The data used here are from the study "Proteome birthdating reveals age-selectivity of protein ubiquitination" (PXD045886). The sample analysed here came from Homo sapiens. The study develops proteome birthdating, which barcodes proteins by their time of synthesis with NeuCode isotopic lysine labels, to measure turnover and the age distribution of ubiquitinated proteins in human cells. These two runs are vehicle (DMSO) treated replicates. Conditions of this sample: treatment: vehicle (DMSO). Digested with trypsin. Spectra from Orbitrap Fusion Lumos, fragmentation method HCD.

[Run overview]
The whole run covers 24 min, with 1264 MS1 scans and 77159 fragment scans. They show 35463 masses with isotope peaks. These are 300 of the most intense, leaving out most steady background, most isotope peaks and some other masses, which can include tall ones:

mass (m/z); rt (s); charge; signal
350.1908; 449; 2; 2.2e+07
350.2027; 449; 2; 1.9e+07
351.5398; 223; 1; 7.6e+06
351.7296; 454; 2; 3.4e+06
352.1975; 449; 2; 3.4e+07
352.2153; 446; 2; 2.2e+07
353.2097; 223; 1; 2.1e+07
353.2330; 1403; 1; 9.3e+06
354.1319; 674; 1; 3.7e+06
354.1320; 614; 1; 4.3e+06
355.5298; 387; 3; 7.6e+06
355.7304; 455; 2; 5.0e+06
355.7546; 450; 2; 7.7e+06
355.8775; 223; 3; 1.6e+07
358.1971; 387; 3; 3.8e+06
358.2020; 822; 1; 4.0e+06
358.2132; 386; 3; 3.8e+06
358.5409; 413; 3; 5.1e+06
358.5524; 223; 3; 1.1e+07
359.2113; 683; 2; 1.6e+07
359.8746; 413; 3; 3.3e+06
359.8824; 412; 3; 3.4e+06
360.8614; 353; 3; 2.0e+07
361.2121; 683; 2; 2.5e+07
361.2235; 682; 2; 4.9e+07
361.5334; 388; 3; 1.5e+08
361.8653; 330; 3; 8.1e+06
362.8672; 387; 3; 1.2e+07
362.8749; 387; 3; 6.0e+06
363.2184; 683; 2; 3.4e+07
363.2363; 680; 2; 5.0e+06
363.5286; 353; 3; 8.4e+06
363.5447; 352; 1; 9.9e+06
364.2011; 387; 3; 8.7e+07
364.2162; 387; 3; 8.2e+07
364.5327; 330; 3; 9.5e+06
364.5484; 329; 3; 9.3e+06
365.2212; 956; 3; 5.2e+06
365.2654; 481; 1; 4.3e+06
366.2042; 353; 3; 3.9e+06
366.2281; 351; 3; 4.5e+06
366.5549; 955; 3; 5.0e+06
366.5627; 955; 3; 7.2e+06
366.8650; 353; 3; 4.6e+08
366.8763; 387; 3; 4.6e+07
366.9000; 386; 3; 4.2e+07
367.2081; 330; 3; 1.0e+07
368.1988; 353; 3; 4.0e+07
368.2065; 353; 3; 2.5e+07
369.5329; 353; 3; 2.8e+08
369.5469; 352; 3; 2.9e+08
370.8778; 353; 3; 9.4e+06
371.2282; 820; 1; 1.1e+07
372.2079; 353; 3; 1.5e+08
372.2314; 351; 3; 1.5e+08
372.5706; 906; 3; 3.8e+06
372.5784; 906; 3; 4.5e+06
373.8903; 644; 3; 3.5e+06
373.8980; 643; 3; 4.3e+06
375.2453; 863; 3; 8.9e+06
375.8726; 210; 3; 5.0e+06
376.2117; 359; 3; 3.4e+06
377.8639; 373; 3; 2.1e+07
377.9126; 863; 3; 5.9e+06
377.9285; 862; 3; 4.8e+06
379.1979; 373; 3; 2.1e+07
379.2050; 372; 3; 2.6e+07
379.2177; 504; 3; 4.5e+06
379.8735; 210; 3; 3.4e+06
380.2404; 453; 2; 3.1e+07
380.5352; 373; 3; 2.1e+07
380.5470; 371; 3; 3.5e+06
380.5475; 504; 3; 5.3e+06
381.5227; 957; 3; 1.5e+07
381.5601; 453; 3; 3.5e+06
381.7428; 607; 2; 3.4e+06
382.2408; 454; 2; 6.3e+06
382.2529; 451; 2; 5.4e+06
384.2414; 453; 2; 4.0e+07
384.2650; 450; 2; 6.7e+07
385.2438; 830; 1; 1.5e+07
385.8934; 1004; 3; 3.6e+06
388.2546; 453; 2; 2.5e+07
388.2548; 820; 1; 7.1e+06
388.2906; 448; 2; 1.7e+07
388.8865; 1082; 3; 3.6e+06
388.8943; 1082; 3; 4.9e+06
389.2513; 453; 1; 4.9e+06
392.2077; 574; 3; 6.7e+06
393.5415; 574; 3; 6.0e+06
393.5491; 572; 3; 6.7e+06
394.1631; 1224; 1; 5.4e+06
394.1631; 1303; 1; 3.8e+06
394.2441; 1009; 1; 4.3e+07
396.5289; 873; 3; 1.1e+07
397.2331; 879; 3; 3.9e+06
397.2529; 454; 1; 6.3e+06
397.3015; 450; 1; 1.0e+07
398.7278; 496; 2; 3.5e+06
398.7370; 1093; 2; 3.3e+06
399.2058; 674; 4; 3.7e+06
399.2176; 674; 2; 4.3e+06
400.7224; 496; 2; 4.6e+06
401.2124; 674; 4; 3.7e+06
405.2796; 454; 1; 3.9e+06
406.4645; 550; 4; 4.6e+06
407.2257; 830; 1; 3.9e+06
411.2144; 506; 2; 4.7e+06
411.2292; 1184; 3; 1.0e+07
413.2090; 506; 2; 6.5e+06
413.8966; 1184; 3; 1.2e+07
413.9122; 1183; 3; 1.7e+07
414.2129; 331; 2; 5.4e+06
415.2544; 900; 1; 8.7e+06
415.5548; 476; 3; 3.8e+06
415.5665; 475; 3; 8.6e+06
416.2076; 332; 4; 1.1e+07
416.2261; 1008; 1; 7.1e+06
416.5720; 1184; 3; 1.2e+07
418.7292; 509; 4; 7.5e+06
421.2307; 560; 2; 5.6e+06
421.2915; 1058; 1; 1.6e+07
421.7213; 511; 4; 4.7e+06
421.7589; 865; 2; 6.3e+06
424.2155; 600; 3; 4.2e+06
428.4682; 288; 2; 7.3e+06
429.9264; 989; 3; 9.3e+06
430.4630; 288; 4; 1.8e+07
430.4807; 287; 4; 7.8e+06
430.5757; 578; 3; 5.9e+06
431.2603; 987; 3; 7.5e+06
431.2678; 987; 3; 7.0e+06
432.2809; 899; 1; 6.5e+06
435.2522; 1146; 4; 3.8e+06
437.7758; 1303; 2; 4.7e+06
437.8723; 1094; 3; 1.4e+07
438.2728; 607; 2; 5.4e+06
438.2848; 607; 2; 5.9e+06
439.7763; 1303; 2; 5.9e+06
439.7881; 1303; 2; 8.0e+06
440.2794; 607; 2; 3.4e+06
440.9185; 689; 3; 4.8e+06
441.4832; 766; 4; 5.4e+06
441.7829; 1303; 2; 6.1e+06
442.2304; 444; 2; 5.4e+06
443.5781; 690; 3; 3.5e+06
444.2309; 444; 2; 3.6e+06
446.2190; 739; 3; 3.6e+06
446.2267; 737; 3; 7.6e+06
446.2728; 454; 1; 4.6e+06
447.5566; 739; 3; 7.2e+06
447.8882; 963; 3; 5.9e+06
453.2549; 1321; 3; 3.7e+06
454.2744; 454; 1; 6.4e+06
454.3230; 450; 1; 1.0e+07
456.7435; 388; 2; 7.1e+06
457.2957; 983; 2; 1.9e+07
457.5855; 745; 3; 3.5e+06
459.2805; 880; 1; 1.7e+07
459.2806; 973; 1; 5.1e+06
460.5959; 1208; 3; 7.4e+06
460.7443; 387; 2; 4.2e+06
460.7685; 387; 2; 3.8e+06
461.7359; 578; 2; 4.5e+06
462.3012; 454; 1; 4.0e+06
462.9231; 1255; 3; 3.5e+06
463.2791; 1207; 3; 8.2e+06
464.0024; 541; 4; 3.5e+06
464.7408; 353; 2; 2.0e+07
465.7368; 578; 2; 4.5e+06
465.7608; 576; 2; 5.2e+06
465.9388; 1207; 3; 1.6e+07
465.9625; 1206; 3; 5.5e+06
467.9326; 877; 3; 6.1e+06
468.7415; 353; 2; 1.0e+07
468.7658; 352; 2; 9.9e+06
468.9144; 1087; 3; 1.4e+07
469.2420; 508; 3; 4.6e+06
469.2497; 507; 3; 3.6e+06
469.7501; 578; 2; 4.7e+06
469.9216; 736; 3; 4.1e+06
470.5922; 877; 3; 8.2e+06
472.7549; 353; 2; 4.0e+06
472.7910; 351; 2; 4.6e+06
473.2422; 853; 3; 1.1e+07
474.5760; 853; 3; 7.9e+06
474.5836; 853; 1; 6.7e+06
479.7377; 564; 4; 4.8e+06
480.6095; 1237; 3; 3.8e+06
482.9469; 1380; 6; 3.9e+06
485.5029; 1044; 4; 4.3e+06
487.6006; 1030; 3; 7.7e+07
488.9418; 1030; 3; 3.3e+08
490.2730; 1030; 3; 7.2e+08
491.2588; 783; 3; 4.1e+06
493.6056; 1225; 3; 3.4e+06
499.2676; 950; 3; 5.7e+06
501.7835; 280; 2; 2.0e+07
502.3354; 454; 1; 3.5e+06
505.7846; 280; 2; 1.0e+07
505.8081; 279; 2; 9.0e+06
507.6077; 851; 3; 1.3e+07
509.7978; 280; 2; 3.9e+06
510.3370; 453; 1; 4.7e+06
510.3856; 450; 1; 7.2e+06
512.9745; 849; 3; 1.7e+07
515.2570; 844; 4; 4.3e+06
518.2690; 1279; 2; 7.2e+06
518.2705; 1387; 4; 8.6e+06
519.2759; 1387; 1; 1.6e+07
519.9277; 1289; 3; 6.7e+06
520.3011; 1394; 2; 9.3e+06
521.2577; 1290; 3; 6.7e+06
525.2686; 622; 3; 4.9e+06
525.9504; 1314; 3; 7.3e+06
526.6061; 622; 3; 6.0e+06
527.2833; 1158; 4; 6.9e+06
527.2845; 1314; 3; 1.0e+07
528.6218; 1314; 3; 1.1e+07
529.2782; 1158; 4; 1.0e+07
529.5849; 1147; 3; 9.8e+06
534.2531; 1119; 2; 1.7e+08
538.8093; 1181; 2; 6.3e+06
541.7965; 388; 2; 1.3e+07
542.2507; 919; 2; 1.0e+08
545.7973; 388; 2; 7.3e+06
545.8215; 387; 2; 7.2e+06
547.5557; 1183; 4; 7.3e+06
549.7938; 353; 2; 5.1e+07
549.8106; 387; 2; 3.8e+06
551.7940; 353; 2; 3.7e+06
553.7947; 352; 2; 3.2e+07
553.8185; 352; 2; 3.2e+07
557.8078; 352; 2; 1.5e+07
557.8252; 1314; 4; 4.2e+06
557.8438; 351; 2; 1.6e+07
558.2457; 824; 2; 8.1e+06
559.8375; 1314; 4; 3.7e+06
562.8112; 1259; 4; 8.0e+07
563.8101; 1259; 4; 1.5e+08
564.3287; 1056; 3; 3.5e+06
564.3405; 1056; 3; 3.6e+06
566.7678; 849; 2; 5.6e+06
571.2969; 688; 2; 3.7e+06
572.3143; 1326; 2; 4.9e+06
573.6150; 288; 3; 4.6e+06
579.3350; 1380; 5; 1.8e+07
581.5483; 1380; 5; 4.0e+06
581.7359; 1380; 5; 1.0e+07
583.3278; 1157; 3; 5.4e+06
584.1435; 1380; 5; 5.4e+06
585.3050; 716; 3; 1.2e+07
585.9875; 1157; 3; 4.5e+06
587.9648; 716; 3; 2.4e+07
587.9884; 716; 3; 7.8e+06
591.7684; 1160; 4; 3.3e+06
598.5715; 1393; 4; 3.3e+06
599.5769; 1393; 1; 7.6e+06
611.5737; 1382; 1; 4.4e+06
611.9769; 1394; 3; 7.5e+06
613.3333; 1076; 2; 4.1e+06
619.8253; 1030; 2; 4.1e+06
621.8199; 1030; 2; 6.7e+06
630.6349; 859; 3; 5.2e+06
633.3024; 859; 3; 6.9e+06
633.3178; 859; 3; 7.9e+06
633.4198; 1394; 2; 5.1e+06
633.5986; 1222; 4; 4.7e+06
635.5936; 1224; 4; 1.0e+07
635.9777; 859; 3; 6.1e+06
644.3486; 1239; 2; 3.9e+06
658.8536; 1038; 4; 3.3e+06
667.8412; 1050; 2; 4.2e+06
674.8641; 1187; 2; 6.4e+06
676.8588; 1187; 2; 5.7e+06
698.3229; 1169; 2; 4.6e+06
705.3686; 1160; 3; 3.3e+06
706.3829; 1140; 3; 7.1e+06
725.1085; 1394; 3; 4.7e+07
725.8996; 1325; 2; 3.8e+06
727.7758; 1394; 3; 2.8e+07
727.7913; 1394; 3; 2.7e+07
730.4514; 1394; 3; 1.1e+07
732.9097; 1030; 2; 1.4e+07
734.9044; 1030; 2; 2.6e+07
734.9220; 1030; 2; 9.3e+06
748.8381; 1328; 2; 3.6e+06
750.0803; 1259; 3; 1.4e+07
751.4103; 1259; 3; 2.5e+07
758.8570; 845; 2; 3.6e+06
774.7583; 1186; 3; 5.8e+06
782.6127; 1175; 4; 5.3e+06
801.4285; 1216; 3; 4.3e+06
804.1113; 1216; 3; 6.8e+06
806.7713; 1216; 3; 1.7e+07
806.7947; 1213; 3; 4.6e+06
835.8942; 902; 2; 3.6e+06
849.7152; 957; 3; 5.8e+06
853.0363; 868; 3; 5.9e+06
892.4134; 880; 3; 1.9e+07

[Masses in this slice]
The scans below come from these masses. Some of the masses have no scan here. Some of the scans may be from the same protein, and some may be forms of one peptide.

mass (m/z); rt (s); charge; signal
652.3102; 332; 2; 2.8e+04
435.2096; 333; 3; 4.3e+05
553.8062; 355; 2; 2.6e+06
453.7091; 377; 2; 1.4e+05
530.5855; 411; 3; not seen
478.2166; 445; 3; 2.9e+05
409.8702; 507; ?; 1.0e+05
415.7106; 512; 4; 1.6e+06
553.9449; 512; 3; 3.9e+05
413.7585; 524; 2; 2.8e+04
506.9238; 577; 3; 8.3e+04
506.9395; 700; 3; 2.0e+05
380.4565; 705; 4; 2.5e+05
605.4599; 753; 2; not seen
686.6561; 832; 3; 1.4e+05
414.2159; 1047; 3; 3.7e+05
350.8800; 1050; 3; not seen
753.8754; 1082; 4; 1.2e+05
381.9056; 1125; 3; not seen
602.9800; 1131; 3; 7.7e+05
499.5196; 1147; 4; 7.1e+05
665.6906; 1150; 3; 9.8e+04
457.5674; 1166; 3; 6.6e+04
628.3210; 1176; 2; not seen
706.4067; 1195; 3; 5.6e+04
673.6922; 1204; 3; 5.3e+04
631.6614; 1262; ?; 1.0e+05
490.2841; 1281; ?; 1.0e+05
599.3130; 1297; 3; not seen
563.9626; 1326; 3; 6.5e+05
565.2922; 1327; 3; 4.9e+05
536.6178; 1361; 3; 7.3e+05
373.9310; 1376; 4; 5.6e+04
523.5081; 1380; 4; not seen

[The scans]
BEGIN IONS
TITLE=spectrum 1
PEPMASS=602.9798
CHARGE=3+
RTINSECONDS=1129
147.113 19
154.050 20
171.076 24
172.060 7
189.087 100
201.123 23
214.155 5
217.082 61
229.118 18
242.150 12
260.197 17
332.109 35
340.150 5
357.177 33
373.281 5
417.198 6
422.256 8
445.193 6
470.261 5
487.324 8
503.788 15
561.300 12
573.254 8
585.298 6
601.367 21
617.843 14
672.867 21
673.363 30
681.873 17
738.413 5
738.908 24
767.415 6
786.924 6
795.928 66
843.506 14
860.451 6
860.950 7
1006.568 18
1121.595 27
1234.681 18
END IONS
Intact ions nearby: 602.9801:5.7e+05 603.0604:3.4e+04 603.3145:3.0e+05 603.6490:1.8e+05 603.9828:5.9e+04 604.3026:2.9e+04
Putative peptide: SEDIQLDYK[GG]NNILK (99%)
Source protein: Matrix remodeling-associated protein 8 (MXRA8, Q9BRK3)
Marked peaks: 147.11 is y1, 260.20 is y2, 373.28 is y3, 487.32 is y4, 601.37 is y5, 843.51 is y6, 422.26 is y6++, 1006.57 is y7, 503.79 is y7++, 1121.60 is y8, 561.30 is y8++, 1234.68 is y9, 617.84 is y9++, 681.87 is y10++, 738.41 is y11++, 795.93 is y12++, 860.45 is y13++, 217.08 is b2, 332.11 is b3, 445.19 is b4, 573.25 is b5, 672.87 is y10-H2O++, 673.36 is y10-NH3++, 786.92 is y12-H2O++, 189.09 is a2, 417.20 is a4, 201.12 is DI-CO internal, 214.16 is IQ-CO internal, 229.12 is DI internal, 242.15 is IQ internal, 357.18 is DIQ internal, 470.26 is DIQL internal, 860.95 is y13++ iso1

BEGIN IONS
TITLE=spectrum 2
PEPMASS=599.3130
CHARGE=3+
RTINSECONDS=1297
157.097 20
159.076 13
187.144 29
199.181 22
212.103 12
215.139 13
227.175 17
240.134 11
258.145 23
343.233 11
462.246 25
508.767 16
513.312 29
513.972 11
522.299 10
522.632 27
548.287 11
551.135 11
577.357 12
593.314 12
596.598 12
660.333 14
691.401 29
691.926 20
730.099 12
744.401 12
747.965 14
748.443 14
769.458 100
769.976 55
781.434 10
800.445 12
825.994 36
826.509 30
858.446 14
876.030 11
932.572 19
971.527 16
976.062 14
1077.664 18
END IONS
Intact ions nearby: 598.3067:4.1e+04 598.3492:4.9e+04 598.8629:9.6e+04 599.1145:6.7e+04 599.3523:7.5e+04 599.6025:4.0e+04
Putative peptide: not identified

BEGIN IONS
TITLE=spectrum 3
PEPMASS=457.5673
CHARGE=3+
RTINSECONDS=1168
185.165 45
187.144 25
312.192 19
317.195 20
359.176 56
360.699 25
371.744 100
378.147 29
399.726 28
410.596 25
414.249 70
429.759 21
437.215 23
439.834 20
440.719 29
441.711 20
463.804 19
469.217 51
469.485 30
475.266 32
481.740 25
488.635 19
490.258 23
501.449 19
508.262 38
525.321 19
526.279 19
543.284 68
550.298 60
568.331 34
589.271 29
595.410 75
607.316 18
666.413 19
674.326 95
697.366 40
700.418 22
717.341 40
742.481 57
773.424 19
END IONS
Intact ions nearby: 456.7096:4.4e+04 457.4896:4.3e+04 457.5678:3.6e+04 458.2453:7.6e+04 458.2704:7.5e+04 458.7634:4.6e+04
Putative peptide: EHGLIFMETSAK[Label:13C(6)15N(2)] (80%)
Source protein: Ras-related protein Rab-2A (RAB2A, P61019) (or a close relative), if the peptide is right
Marked peaks: 543.28 is y5, 674.33 is y6, 437.22 is b4, 550.30 is b5, 697.37 is b6

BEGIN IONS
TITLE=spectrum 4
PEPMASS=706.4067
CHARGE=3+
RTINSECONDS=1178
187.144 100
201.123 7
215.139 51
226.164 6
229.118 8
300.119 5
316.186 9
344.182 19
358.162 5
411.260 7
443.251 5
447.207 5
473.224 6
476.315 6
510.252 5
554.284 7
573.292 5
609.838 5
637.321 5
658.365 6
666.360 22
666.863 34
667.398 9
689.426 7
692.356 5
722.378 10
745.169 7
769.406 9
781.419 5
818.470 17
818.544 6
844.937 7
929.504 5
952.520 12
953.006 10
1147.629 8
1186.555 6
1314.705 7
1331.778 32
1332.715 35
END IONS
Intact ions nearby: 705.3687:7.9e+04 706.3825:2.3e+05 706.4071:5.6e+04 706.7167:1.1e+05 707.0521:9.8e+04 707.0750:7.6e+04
Putative peptide: unidentified

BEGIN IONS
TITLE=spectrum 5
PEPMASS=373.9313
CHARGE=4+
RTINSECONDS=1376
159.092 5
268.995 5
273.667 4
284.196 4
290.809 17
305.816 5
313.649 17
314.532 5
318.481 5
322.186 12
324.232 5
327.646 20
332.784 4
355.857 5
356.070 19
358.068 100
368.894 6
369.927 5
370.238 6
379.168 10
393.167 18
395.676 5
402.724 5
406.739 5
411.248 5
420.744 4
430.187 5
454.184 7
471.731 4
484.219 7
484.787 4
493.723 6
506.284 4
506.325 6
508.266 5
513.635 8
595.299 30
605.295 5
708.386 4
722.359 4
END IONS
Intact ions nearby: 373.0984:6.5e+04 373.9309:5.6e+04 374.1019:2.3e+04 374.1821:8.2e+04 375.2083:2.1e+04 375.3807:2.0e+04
Putative peptide: HGGHAGHMLSWFR (90%)
Source protein: GATOR2 complex protein MIOS (MIOS, Q9NXC5)
Marked peaks: 322.19 is y2, 508.27 is y3, 595.30 is y4, 708.39 is y5, 327.65 is b7++, 393.17 is b8++, 484.22 is b10-H2O++, 159.09 is immonium W

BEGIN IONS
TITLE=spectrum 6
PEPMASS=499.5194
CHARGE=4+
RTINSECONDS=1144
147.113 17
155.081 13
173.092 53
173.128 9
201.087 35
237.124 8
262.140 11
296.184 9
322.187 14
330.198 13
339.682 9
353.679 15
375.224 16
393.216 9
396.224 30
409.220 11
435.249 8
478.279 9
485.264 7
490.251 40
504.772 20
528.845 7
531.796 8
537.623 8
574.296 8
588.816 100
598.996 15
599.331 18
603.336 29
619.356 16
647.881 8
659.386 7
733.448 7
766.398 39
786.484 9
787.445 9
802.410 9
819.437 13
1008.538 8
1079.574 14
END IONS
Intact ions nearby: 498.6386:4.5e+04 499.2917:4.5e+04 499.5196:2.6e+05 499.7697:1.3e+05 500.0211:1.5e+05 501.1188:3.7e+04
Putative peptide: AELAHSPLPAK[GG]YIDLDK (99%)
Source protein: Matrix remodeling-associated protein 8 (MXRA8, Q9BRK3)
Marked peaks: 147.11 is y1, 262.14 is y2, 375.22 is y3, 490.25 is y4, 603.34 is y5, 766.40 is y6, 1008.54 is y7, 504.77 is y7++, 1079.57 is y8, 588.82 is y9++, 537.62 is y13+++, 599.00 is y15+++, 201.09 is b2, 353.68 is b7++, 819.44 is b8, 485.26 is b10-H2O++, 802.41 is b14-NH3++, 173.09 is a2, 322.19 is LAH internal, 409.22 is LAHS internal, 574.30 is PAK[GG]Y internal, 599.33 is y15+++ iso1

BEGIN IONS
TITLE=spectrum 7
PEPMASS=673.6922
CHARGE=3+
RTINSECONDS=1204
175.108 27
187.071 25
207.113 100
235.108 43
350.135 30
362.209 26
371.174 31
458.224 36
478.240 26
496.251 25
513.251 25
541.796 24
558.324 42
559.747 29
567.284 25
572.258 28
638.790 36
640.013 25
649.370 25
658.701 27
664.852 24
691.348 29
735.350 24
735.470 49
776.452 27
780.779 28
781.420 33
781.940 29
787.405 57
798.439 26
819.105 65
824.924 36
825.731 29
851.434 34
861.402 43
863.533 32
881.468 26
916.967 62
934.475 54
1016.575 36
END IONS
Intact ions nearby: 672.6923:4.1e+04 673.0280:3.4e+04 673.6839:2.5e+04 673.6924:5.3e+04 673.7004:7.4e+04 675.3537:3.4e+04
Putative peptide: DHIRRPMNAFMIFSKR (30%)
Marked peaks: no ion series assigned

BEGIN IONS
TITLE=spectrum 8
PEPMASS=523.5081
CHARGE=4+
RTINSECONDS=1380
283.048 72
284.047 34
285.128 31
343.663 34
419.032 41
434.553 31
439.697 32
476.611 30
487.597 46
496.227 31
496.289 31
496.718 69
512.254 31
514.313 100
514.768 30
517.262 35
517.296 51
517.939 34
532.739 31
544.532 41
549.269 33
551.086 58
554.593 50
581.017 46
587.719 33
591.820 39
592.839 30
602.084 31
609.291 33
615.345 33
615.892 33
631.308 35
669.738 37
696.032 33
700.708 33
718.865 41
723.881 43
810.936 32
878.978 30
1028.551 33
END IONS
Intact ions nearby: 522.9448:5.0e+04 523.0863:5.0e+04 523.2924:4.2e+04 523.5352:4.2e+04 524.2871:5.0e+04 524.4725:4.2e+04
Putative peptide: unknown

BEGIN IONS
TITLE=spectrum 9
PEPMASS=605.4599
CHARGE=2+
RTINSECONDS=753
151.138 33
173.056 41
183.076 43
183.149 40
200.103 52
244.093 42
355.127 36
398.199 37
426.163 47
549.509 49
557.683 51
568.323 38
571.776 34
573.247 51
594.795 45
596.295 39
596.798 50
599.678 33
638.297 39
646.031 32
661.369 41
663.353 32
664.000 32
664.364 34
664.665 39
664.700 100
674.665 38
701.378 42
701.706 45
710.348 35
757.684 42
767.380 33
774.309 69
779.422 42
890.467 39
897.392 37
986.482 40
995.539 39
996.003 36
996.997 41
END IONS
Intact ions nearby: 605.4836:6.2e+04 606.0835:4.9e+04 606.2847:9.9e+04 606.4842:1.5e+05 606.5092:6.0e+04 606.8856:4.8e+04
Putative peptide: not identified

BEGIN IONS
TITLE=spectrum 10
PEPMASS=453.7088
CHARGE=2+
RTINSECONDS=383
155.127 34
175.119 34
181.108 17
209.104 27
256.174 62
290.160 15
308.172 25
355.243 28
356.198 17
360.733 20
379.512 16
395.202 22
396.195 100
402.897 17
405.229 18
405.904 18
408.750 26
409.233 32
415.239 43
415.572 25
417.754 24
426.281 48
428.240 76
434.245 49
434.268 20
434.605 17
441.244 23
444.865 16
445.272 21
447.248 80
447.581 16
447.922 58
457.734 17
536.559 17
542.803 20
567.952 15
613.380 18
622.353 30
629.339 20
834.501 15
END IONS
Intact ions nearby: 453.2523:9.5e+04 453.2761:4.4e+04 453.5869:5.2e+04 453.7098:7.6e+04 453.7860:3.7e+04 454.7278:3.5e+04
Putative peptide: unknown

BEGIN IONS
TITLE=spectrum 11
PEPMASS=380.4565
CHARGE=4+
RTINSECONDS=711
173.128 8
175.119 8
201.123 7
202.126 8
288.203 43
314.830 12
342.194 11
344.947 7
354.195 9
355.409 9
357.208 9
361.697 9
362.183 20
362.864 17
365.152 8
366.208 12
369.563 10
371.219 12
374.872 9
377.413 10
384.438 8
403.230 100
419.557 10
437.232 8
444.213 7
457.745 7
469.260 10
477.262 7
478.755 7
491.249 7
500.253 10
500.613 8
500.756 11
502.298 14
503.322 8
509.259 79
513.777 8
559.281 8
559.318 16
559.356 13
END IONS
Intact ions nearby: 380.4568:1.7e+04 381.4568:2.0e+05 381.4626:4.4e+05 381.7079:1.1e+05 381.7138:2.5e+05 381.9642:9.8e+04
Putative peptide: LHK[GG]PPADSGVDLR (99%)
Source protein: Monocarboxylate transporter 4 (SLC16A3, O15427)
Marked peaks: 175.12 is y1, 288.20 is y2, 403.23 is y3, 502.30 is y4, 559.32 is y5, 437.23 is b7++, 509.26 is b9++, 500.25 is b9-H2O++, 500.76 is b9-H2O++ iso1

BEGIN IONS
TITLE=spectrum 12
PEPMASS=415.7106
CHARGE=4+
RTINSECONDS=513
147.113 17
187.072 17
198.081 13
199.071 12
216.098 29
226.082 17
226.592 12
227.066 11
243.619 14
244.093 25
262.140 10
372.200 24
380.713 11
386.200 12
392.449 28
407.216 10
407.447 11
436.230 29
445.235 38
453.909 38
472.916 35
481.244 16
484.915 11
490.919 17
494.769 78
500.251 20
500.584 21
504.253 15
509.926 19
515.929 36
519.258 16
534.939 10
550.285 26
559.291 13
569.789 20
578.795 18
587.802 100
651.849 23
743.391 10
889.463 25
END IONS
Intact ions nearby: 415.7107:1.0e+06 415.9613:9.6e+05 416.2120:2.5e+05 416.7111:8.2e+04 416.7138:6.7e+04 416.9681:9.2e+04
Putative peptide: NEK[GG]GEVEQEKLDK (99%)
Source protein: Plasma membrane calcium-transporting ATPase 4 (ATP2B4, P23634)
Marked peaks: 147.11 is y1, 262.14 is y2, 380.71 is y6++, 889.46 is y7, 445.24 is y7++, 494.77 is y8++, 559.29 is y9++, 587.80 is y10++, 472.92 is y11+++, 515.93 is y12+++, 244.09 is b2, 243.62 is b3++, 743.39 is y6-NH3, 372.20 is y6-NH3++, 436.23 is y7-H2O++, 550.29 is y9-H2O++, 578.80 is y10-H2O++, 226.08 is b2-H2O, 227.07 is b2-NH3, 216.10 is a2, 187.07 is GE internal

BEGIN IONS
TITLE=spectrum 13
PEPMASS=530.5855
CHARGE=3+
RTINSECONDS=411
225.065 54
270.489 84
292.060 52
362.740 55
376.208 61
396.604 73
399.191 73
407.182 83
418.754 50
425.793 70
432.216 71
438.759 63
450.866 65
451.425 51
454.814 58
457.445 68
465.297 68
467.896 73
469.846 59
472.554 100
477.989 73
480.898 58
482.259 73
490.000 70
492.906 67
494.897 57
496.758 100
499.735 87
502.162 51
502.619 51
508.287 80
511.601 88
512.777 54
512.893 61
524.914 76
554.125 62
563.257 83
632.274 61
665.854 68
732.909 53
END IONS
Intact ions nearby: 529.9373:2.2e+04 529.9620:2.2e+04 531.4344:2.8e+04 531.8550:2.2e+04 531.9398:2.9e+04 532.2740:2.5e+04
Putative peptide: RGGYEYSDQKSGK[GG] isolated at M+1 (30%)
Source protein: Matrix remodeling-associated protein 8 (MXRA8, Q9BRK3), if the peptide is right
Marked peaks: 432.22 is y7++, 563.26 is b5, 407.18 is b7++

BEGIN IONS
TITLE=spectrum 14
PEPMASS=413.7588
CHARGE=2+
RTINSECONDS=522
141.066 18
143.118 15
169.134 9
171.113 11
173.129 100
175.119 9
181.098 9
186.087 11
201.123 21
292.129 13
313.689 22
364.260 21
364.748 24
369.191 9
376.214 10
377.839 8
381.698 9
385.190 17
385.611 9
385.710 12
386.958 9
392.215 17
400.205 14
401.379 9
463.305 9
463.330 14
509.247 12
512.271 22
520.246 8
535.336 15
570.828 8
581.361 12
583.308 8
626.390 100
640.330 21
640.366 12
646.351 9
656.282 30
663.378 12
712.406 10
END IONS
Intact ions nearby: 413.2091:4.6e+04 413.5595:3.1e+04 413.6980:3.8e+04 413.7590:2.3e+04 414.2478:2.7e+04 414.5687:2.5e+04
Putative peptide: unidentified

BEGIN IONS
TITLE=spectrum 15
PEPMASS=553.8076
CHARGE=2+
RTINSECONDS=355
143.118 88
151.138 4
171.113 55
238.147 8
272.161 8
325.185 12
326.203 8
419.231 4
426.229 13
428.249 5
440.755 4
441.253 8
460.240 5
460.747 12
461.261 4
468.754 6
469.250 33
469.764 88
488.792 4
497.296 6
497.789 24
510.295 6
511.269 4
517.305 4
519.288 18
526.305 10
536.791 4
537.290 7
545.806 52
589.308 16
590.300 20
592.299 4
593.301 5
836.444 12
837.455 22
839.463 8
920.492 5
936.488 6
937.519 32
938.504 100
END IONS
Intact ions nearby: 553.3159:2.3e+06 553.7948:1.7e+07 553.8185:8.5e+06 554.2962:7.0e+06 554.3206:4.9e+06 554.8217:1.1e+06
Putative peptide: unknown

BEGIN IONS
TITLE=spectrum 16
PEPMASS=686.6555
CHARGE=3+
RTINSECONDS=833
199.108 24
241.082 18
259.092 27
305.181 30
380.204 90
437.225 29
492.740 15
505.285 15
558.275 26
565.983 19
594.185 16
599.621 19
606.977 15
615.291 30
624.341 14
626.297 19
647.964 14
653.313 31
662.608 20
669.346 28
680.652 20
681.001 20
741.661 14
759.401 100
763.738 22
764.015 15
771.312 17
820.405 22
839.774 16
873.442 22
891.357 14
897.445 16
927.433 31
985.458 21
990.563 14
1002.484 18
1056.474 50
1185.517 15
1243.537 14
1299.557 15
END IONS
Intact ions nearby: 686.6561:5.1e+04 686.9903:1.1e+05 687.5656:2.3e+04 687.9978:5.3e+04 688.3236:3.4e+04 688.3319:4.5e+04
Putative peptide: TPLLDEEEEENPDK[GG]ASK (80%) or TPLLDEEEEENPDKASK[GG] (10%)
The peaks do not settle the modification site.
Source protein: Plasma membrane calcium-transporting ATPase 4 (ATP2B4, P23634)
Marked peaks under the best match: 305.18 is y3, 759.40 is y6, 380.20 is y6++, 873.44 is y7, 437.23 is y7++, 1002.48 is y8, 199.11 is b2, 669.35 is b6, 927.43 is b8, 1056.47 is b9, 1185.52 is b10, 1299.56 is b11, 985.46 is y8-NH3, 492.74 is y8-H2O++, 1243.54 is y10-NH3, 680.65 is prec-H2O+++, 241.08 is EE-H2O internal, 259.09 is EE internal

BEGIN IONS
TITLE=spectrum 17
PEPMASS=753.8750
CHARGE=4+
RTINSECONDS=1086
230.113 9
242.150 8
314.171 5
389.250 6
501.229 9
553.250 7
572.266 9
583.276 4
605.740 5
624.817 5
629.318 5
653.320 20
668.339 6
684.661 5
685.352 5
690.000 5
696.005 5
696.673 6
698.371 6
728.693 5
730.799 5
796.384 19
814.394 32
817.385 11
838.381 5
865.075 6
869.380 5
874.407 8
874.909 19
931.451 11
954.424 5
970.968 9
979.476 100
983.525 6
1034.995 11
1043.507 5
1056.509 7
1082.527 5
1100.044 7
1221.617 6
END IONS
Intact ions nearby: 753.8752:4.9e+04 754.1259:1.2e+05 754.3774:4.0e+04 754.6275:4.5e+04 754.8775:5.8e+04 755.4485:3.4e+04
Putative peptide: TQDGVALEIQPLNSQEGIDNEEKDK[GG]K (80%) or TQDGVALEIQPLNSQEGIDNEEK[GG]DKK (10%)
The peaks do not settle the modification site.
Source protein: Plasma membrane calcium-transporting ATPase 4 (ATP2B4, P23634)
Marked peaks under the best match: 389.25 is y2, 817.39 is y13++, 874.41 is y14++, 583.28 is y14+++, 979.48 is y16++, 653.32 is y16+++, 1043.51 is y17++, 696.01 is y17+++, 1100.04 is y18++, 230.11 is b2, 501.23 is b5, 572.27 is b6, 685.35 is b7, 814.39 is b8, 970.97 is y16-NH3++, 1035.00 is y17-NH3++, 796.38 is b8-H2O, 242.15 is IQ internal, 314.17 is ALE internal

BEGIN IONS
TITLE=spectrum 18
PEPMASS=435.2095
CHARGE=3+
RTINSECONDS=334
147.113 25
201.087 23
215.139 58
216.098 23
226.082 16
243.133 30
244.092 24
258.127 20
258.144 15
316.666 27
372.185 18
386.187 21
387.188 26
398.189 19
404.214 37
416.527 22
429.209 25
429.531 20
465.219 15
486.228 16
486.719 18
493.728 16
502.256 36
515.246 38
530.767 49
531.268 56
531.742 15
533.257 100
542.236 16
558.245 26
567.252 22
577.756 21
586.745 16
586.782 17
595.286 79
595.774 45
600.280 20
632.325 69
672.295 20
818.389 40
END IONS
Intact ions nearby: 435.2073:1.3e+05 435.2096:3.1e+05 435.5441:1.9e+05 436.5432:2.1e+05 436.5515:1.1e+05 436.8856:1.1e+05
Against scan 12, this peptide measures about 356.21 Da lighter. Shared peaks include scan 12's b2 and y1. Moved by the same mass, divided by the ion's charge: that scan's y7 to 533.26 (y4 here), y8++ to 316.67 (y5++ here).
Putative peptide: NEK[GG]GEVEQEK (99%)
Source protein: Plasma membrane calcium-transporting ATPase 4 (ATP2B4, P23634)
Marked peaks: 147.11 is y1, 404.21 is y3, 533.26 is y4, 632.33 is y5, 316.67 is y5++, 818.39 is y7, 530.77 is y8++, 595.29 is y9++, 244.09 is b2, 486.23 is b3, 672.30 is b5, 386.19 is b6++, 258.14 is y2-H2O, 387.19 is y3-NH3, 515.25 is y4-H2O, 258.13 is y4-H2O++, 372.19 is y6-H2O++, 226.08 is b2-H2O, 216.10 is a2, 429.21 is prec-H2O+++, 429.53 is prec-NH3+++, 531.27 is y8++ iso1

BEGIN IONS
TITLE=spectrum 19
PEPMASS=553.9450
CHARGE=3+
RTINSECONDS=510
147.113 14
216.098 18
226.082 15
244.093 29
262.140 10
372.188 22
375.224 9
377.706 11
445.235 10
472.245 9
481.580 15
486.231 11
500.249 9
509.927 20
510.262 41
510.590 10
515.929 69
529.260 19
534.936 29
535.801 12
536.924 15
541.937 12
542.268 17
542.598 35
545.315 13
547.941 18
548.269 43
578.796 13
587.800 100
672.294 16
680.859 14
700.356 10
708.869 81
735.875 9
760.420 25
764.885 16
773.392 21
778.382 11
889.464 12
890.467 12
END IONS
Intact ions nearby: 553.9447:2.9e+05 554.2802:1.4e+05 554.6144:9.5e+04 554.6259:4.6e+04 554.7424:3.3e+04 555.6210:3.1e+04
Same neutral mass as scan 12, at another charge and at about the same time. The peaks in common include that scan's b2, y1, y2, y7, y7++, y10++ and y12+++.
Putative peptide: NEK[GG]GEVEQEKLDK (99%)
Source protein: Plasma membrane calcium-transporting ATPase 4 (ATP2B4, P23634)
Marked peaks: 147.11 is y1, 262.14 is y2, 375.22 is y3, 760.42 is y6, 889.46 is y7, 445.24 is y7++, 587.80 is y10++, 708.87 is y11++, 773.39 is y12++, 515.93 is y12+++, 244.09 is b2, 486.23 is b3, 672.29 is b5, 578.80 is y10-H2O++, 700.36 is y11-NH3++, 764.89 is y12-NH3++, 226.08 is b2-H2O, 216.10 is a2, 547.94 is prec-H2O+++, 548.27 is prec-NH3+++, 372.19 is EK[GG] internal, 890.47 is y7 iso1

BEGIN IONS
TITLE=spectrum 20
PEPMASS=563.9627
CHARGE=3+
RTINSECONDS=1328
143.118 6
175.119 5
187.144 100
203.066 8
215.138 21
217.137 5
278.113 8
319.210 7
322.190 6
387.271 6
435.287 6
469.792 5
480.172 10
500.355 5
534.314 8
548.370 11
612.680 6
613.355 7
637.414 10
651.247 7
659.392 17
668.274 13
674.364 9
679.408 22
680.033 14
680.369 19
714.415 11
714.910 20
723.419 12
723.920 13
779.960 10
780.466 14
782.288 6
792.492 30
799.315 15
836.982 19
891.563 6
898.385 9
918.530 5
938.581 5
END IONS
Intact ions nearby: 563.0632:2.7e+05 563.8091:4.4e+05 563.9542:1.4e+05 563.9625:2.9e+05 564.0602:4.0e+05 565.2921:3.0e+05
Putative peptide: QHSNSNMVIMLIGNK[Label:2H(4)] (90%)
Source protein: Ras-related protein Rab-2A (RAB2A, P61019)
Marked peaks: 435.29 is y4, 548.37 is y5, 679.41 is y6, 792.49 is y7, 891.56 is y8, 668.27 is b6, 799.32 is b7, 898.39 is b8, 651.25 is b6-NH3, 782.29 is b7-NH3

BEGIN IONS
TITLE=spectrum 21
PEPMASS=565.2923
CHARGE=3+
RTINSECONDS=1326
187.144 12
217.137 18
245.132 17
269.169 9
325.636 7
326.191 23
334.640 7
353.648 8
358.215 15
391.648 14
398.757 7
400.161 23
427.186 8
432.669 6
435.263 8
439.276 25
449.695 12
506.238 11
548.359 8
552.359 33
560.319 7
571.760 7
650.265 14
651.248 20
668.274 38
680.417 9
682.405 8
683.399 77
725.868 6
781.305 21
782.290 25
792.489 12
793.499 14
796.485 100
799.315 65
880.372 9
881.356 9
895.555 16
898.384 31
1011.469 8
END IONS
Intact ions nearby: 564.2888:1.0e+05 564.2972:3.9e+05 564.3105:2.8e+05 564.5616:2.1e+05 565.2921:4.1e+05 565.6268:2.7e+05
Against scan 20, this peptide measures about 3.99 Da heavier. The peaks in common include scan 20's b6, b7 and b8. Moved by the same mass: scan 20's y4 to 439.28, y5 to 552.36, y6 to 683.40, y7 to 796.49, y8 to 895.56.
Putative peptide: QHSNSNMVIMLIGNK[Label:13C(6)15N(2)] (99%)
Source protein: Ras-related protein Rab-2A (RAB2A, P61019)
Marked peaks: 269.17 is y2, 326.19 is y3, 439.28 is y4, 552.36 is y5, 683.40 is y6, 796.49 is y7, 895.56 is y8, 668.27 is b6, 334.64 is b6++, 799.32 is b7, 400.16 is b7++, 898.38 is b8, 449.70 is b8++, 1011.47 is b9, 506.24 is b9++, 571.76 is b10++, 650.27 is b6-H2O, 651.25 is b6-NH3, 325.64 is b6-H2O++, 781.31 is b7-H2O, 782.29 is b7-NH3, 391.65 is b7-NH3++, 880.37 is b8-H2O, 881.36 is b8-NH3, 217.14 is IM-CO internal, 245.13 is IM internal, 358.22 is IML internal

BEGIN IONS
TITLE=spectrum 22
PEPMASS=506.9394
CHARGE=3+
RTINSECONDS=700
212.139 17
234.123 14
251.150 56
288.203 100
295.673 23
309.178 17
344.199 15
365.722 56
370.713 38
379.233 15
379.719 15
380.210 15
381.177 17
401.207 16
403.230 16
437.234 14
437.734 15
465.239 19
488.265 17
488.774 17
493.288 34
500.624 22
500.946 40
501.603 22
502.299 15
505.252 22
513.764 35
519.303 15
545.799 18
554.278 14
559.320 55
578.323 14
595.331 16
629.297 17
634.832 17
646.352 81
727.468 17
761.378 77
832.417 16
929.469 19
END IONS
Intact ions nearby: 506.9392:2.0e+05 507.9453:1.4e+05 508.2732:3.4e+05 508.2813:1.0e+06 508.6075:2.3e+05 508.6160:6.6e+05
The same neutral mass as scan 11, in a different charge state and at about the same time. Recurring here: scan 11's b7++, y2, y3, y4 and y5.
Putative peptide: LHK[GG]PPADSGVDLR (99%)
Source protein: Monocarboxylate transporter 4 (SLC16A3, O15427)
Marked peaks: 288.20 is y2, 403.23 is y3, 502.30 is y4, 559.32 is y5, 646.35 is y6, 761.38 is y7, 832.42 is y8, 929.47 is y9, 465.24 is y9++, 513.76 is y10++, 634.83 is y11++, 251.15 is b2, 493.29 is b3, 295.67 is b4++, 344.20 is b5++, 379.72 is b6++, 437.23 is b7++, 505.25 is y10-NH3++, 370.71 is b6-H2O++, 381.18 is PPAD internal, 437.73 is b7++ iso1

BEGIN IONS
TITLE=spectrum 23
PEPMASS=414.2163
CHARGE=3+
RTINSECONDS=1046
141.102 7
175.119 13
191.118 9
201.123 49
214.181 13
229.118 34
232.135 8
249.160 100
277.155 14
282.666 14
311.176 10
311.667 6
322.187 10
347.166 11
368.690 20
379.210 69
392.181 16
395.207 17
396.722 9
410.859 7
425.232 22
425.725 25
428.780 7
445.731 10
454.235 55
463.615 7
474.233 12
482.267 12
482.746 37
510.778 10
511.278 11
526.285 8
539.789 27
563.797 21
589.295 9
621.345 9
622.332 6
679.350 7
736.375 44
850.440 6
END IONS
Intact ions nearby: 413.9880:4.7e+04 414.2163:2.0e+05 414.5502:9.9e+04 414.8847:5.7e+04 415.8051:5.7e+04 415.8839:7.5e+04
Putative peptide: YIDLDK[GG]GFR (99%)
Source protein: Matrix remodeling-associated protein 8 (MXRA8, Q9BRK3)
Marked peaks: 175.12 is y1, 322.19 is y2, 379.21 is y3, 621.35 is y4, 311.18 is y4++, 736.38 is y5, 368.69 is y5++, 425.23 is y6++, 482.75 is y7++, 277.16 is b2, 392.18 is b3, 474.23 is y7-NH3++, 249.16 is a2, 201.12 is ID-CO internal, 229.12 is ID internal

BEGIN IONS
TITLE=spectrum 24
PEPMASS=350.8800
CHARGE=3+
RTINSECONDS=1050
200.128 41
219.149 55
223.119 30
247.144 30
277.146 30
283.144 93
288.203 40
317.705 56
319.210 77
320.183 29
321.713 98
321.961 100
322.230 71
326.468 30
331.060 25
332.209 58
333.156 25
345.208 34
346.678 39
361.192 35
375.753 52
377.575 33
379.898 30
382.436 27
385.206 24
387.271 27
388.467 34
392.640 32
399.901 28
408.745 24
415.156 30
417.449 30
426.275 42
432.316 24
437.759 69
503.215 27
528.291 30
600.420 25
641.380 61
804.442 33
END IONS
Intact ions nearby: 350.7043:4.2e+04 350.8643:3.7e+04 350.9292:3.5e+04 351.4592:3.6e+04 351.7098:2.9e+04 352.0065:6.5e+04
Putative peptide: none found

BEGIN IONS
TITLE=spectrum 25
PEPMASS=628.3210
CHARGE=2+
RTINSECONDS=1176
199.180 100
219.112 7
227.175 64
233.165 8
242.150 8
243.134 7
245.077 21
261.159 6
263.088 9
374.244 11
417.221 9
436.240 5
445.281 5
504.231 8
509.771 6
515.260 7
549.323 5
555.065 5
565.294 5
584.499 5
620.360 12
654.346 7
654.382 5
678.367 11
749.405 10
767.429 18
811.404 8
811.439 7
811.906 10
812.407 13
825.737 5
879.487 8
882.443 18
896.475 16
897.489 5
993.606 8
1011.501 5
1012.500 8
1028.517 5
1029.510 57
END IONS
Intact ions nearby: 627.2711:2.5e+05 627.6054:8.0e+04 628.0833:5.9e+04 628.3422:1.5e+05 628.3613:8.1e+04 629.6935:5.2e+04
Putative peptide: LLM[Oxidation]DLDINMR[Label:13C(6)] (30%)
Source protein: Dual specificity mitogen-activated protein kinase kinase 3 (MAP2K3, P46734), if the peptide is right
Marked peaks: 654.35 is y5, 767.43 is y6, 882.44 is y7, 227.18 is b2, 749.41 is y6-H2O, 812.41 is b7-H2O, 199.18 is a2

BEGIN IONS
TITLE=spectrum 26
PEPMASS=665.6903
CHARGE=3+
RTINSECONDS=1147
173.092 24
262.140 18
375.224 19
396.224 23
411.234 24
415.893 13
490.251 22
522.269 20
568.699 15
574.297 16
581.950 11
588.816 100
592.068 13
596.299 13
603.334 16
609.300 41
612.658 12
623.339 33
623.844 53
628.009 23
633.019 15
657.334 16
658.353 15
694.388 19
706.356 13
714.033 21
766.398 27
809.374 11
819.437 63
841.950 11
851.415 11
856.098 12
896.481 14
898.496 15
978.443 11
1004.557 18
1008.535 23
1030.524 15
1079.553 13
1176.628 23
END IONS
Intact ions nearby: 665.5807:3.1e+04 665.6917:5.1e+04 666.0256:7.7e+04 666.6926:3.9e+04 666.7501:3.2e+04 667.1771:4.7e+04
The same neutral mass as scan 6, in a different charge state and at about the same time. Shared peaks include that scan's b8, y2, y3, y4, y5, y6, y7 and y9++.
Putative peptide: AELAHSPLPAK[GG]YIDLDK (99%)
Source protein: Matrix remodeling-associated protein 8 (MXRA8, Q9BRK3)
Marked peaks: 262.14 is y2, 375.22 is y3, 490.25 is y4, 603.33 is y5, 766.40 is y6, 1008.54 is y7, 1176.63 is y9, 588.82 is y9++, 522.27 is b5, 609.30 is b6, 706.36 is b7, 819.44 is b8, 173.09 is a2, 411.23 is PAK[GG] internal, 574.30 is PAK[GG]Y internal

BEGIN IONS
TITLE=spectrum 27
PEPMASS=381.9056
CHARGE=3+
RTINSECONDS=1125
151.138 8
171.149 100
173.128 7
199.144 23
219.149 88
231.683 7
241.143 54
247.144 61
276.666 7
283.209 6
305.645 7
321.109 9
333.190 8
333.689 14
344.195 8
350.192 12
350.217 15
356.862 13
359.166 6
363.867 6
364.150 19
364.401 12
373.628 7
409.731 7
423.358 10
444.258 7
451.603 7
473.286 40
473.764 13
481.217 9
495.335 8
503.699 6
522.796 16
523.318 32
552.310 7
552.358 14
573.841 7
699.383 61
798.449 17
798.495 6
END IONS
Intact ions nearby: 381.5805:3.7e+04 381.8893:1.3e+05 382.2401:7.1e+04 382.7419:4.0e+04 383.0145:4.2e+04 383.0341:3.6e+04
Putative peptide: VVFVFGPDK[Label:2H(4)]K[Label:2H(4)] (99%)
Source protein: Peroxiredoxin-6 (PRDX6, P30041)
Marked peaks: 151.14 is y1, 495.34 is y4, 552.36 is y5, 350.22 is y6++, 798.50 is y7, 473.29 is y8++, 199.14 is b2, 171.15 is a2

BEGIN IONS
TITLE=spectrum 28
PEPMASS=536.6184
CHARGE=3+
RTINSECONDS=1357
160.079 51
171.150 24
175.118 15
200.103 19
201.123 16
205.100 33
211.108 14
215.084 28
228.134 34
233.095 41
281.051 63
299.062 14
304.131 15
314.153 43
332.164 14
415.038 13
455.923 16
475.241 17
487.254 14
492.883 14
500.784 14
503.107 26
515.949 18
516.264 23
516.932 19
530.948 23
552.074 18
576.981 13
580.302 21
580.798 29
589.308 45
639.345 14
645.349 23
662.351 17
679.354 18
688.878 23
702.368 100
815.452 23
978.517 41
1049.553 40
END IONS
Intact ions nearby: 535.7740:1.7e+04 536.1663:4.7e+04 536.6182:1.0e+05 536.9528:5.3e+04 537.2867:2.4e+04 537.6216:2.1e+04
Putative peptide: MTVVQAYIGGIHYR (99%)
Source protein: Plasma membrane calcium-transporting ATPase 4 (ATP2B4, P23634)
Marked peaks: 175.12 is y1, 475.24 is y3, 645.35 is y5, 702.37 is y6, 815.45 is y7, 978.52 is y8, 1049.55 is y9, 589.31 is y10++, 233.10 is b2, 332.16 is b3, 580.80 is y10-NH3++, 215.08 is b2-H2O, 314.15 is b3-H2O, 205.10 is a2, 200.10 is QA internal, 201.12 is TV internal, 228.13 is VQ internal

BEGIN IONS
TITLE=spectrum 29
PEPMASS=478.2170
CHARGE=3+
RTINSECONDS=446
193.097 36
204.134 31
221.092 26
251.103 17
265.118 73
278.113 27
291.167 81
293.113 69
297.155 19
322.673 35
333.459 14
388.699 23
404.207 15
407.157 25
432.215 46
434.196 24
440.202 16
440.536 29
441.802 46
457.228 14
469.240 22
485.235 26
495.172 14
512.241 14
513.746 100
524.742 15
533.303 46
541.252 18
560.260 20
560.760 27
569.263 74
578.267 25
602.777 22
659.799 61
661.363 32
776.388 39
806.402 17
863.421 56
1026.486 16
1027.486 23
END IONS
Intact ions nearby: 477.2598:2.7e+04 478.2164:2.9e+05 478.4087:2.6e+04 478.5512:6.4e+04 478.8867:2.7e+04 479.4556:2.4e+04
Putative peptide: GGYEYSDQK[GG]SGK (99%)
Source protein: Matrix remodeling-associated protein 8 (MXRA8, Q9BRK3)
Marked peaks: 204.13 is y2, 291.17 is y3, 533.30 is y4, 661.36 is y5, 776.39 is y6, 388.70 is y6++, 863.42 is y7, 432.22 is y7++, 1026.49 is y8, 513.75 is y8++, 578.27 is y9++, 659.80 is y10++, 440.20 is y10+++, 278.11 is b3, 407.16 is b4, 322.67 is y5-NH3++, 569.26 is y9-H2O++, 193.10 is GY-CO internal, 221.09 is GY internal, 251.10 is YS internal, 265.12 is YE-CO internal, 293.11 is YE internal, 495.17 is EYSD internal

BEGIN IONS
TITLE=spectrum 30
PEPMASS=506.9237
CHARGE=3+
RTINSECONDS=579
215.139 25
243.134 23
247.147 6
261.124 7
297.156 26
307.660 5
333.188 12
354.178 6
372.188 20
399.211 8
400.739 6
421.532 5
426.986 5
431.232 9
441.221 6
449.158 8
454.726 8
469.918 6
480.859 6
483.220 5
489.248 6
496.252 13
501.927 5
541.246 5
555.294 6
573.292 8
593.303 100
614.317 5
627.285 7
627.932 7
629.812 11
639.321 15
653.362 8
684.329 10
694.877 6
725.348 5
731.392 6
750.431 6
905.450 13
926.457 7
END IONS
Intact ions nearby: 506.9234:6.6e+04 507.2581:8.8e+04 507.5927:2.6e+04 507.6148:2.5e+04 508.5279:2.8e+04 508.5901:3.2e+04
Putative peptide: LEEK[GG]PSQPYSAR (85%)
Source protein: Protocadherin Fat 1 (FAT1, Q14517)
Marked peaks: 333.19 is y3, 496.25 is y4, 593.30 is y5, 297.16 is y5++, 905.45 is y8, 243.13 is b2, 614.32 is b4, 307.66 is b4++, 926.46 is b7, 629.81 is y10-H2O++, 454.73 is b7-H2O++, 215.14 is a2, 261.12 is PY internal, 354.18 is EK[GG]-H2O internal, 372.19 is EK[GG] internal

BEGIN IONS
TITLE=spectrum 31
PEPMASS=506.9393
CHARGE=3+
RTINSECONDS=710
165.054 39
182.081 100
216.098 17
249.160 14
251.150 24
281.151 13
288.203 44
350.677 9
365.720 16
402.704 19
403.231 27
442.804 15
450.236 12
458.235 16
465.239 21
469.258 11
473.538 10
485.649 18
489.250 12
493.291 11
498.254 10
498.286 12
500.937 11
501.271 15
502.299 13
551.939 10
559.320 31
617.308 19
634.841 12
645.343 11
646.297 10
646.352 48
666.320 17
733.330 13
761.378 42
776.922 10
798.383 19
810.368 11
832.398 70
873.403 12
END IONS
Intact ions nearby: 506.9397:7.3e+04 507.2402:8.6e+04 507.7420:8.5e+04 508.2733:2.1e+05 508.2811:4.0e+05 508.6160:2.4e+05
Same precursor as scan 22 and at about the same time. Recurring here: scan 22's b3, y2, y3, y4, y5, y6, y7 and y9++.
Putative peptide: LHK[GG]PPADSGVDLR (99%)
Source protein: Monocarboxylate transporter 4 (SLC16A3, O15427)
Marked peaks: 288.20 is y2, 403.23 is y3, 502.30 is y4, 559.32 is y5, 646.35 is y6, 761.38 is y7, 465.24 is y9++, 251.15 is b2, 493.29 is b3, 500.94 is prec-H2O+++, 501.27 is prec-H2O+++ iso1

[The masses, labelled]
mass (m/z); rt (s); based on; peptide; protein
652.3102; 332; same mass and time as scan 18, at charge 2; NEK[GG]GEVEQEK; ATP2B4
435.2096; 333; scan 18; NEK[GG]GEVEQEK; ATP2B4
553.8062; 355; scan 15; unassigned; -
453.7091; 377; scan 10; unassigned; -
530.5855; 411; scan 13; RGGYEYSDQKSGK[GG] isolated at M+1 (only a guess); MXRA8, if the peptide is right
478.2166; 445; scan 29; GGYEYSDQK[GG]SGK; MXRA8
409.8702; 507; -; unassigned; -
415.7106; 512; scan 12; NEK[GG]GEVEQEKLDK; ATP2B4
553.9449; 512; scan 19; NEK[GG]GEVEQEKLDK; ATP2B4
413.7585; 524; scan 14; unassigned; -
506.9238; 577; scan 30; LEEK[GG]PSQPYSAR; FAT1
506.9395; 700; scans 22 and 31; LHK[GG]PPADSGVDLR; SLC16A3
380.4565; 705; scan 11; LHK[GG]PPADSGVDLR; SLC16A3
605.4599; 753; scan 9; unassigned; -
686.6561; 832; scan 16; TPLLDEEEEENPDK[GG]ASK (site uncertain); ATP2B4
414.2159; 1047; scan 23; YIDLDK[GG]GFR; MXRA8
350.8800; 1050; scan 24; unassigned; -
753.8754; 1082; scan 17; TQDGVALEIQPLNSQEGIDNEEKDK[GG]K (site uncertain); ATP2B4
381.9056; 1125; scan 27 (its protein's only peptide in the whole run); VVFVFGPDK[Label:2H(4)]K[Label:2H(4)]; PRDX6 (rests on one peptide)
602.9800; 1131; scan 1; SEDIQLDYK[GG]NNILK; MXRA8
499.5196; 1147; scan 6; AELAHSPLPAK[GG]YIDLDK; MXRA8
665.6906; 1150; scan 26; AELAHSPLPAK[GG]YIDLDK; MXRA8
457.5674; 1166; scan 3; EHGLIFMETSAK[Label:13C(6)15N(2)] (uncertain); RAB2A (or a close relative), if the peptide is right
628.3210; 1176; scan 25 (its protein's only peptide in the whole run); LLM[Oxidation]DLDINMR[Label:13C(6)] (only a guess); MAP2K3, if the peptide is right (rests on one peptide)
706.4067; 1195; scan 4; unassigned; -
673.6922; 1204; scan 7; DHIRRPMNAFMIFSKR (only a guess); -
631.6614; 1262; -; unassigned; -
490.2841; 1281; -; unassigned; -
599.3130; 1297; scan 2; unassigned; -
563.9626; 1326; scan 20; QHSNSNMVIMLIGNK[Label:2H(4)]; RAB2A
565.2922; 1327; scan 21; QHSNSNMVIMLIGNK[Label:13C(6)15N(2)]; RAB2A
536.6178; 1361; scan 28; MTVVQAYIGGIHYR; ATP2B4
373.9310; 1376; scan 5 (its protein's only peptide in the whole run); HGGHAGHMLSWFR; MIOS (rests on one peptide)
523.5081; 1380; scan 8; unassigned; -

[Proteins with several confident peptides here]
- Scans 1, 6, 23, 26 and 29: 4 peptides of Matrix remodeling-associated protein 8 (MXRA8, Q9BRK3). These scans cover residues 368-379, 402-415 and 418-437 of its 442 residues. Scan 13 may belong here too.
- Scans 12, 16, 17, 18, 19 and 28: 5 peptides of Plasma membrane calcium-transporting ATPase 4 (ATP2B4, P23634). These scans cover residues 315-340, 475-488, 733-745 and 1181-1197 of its 1241 residues.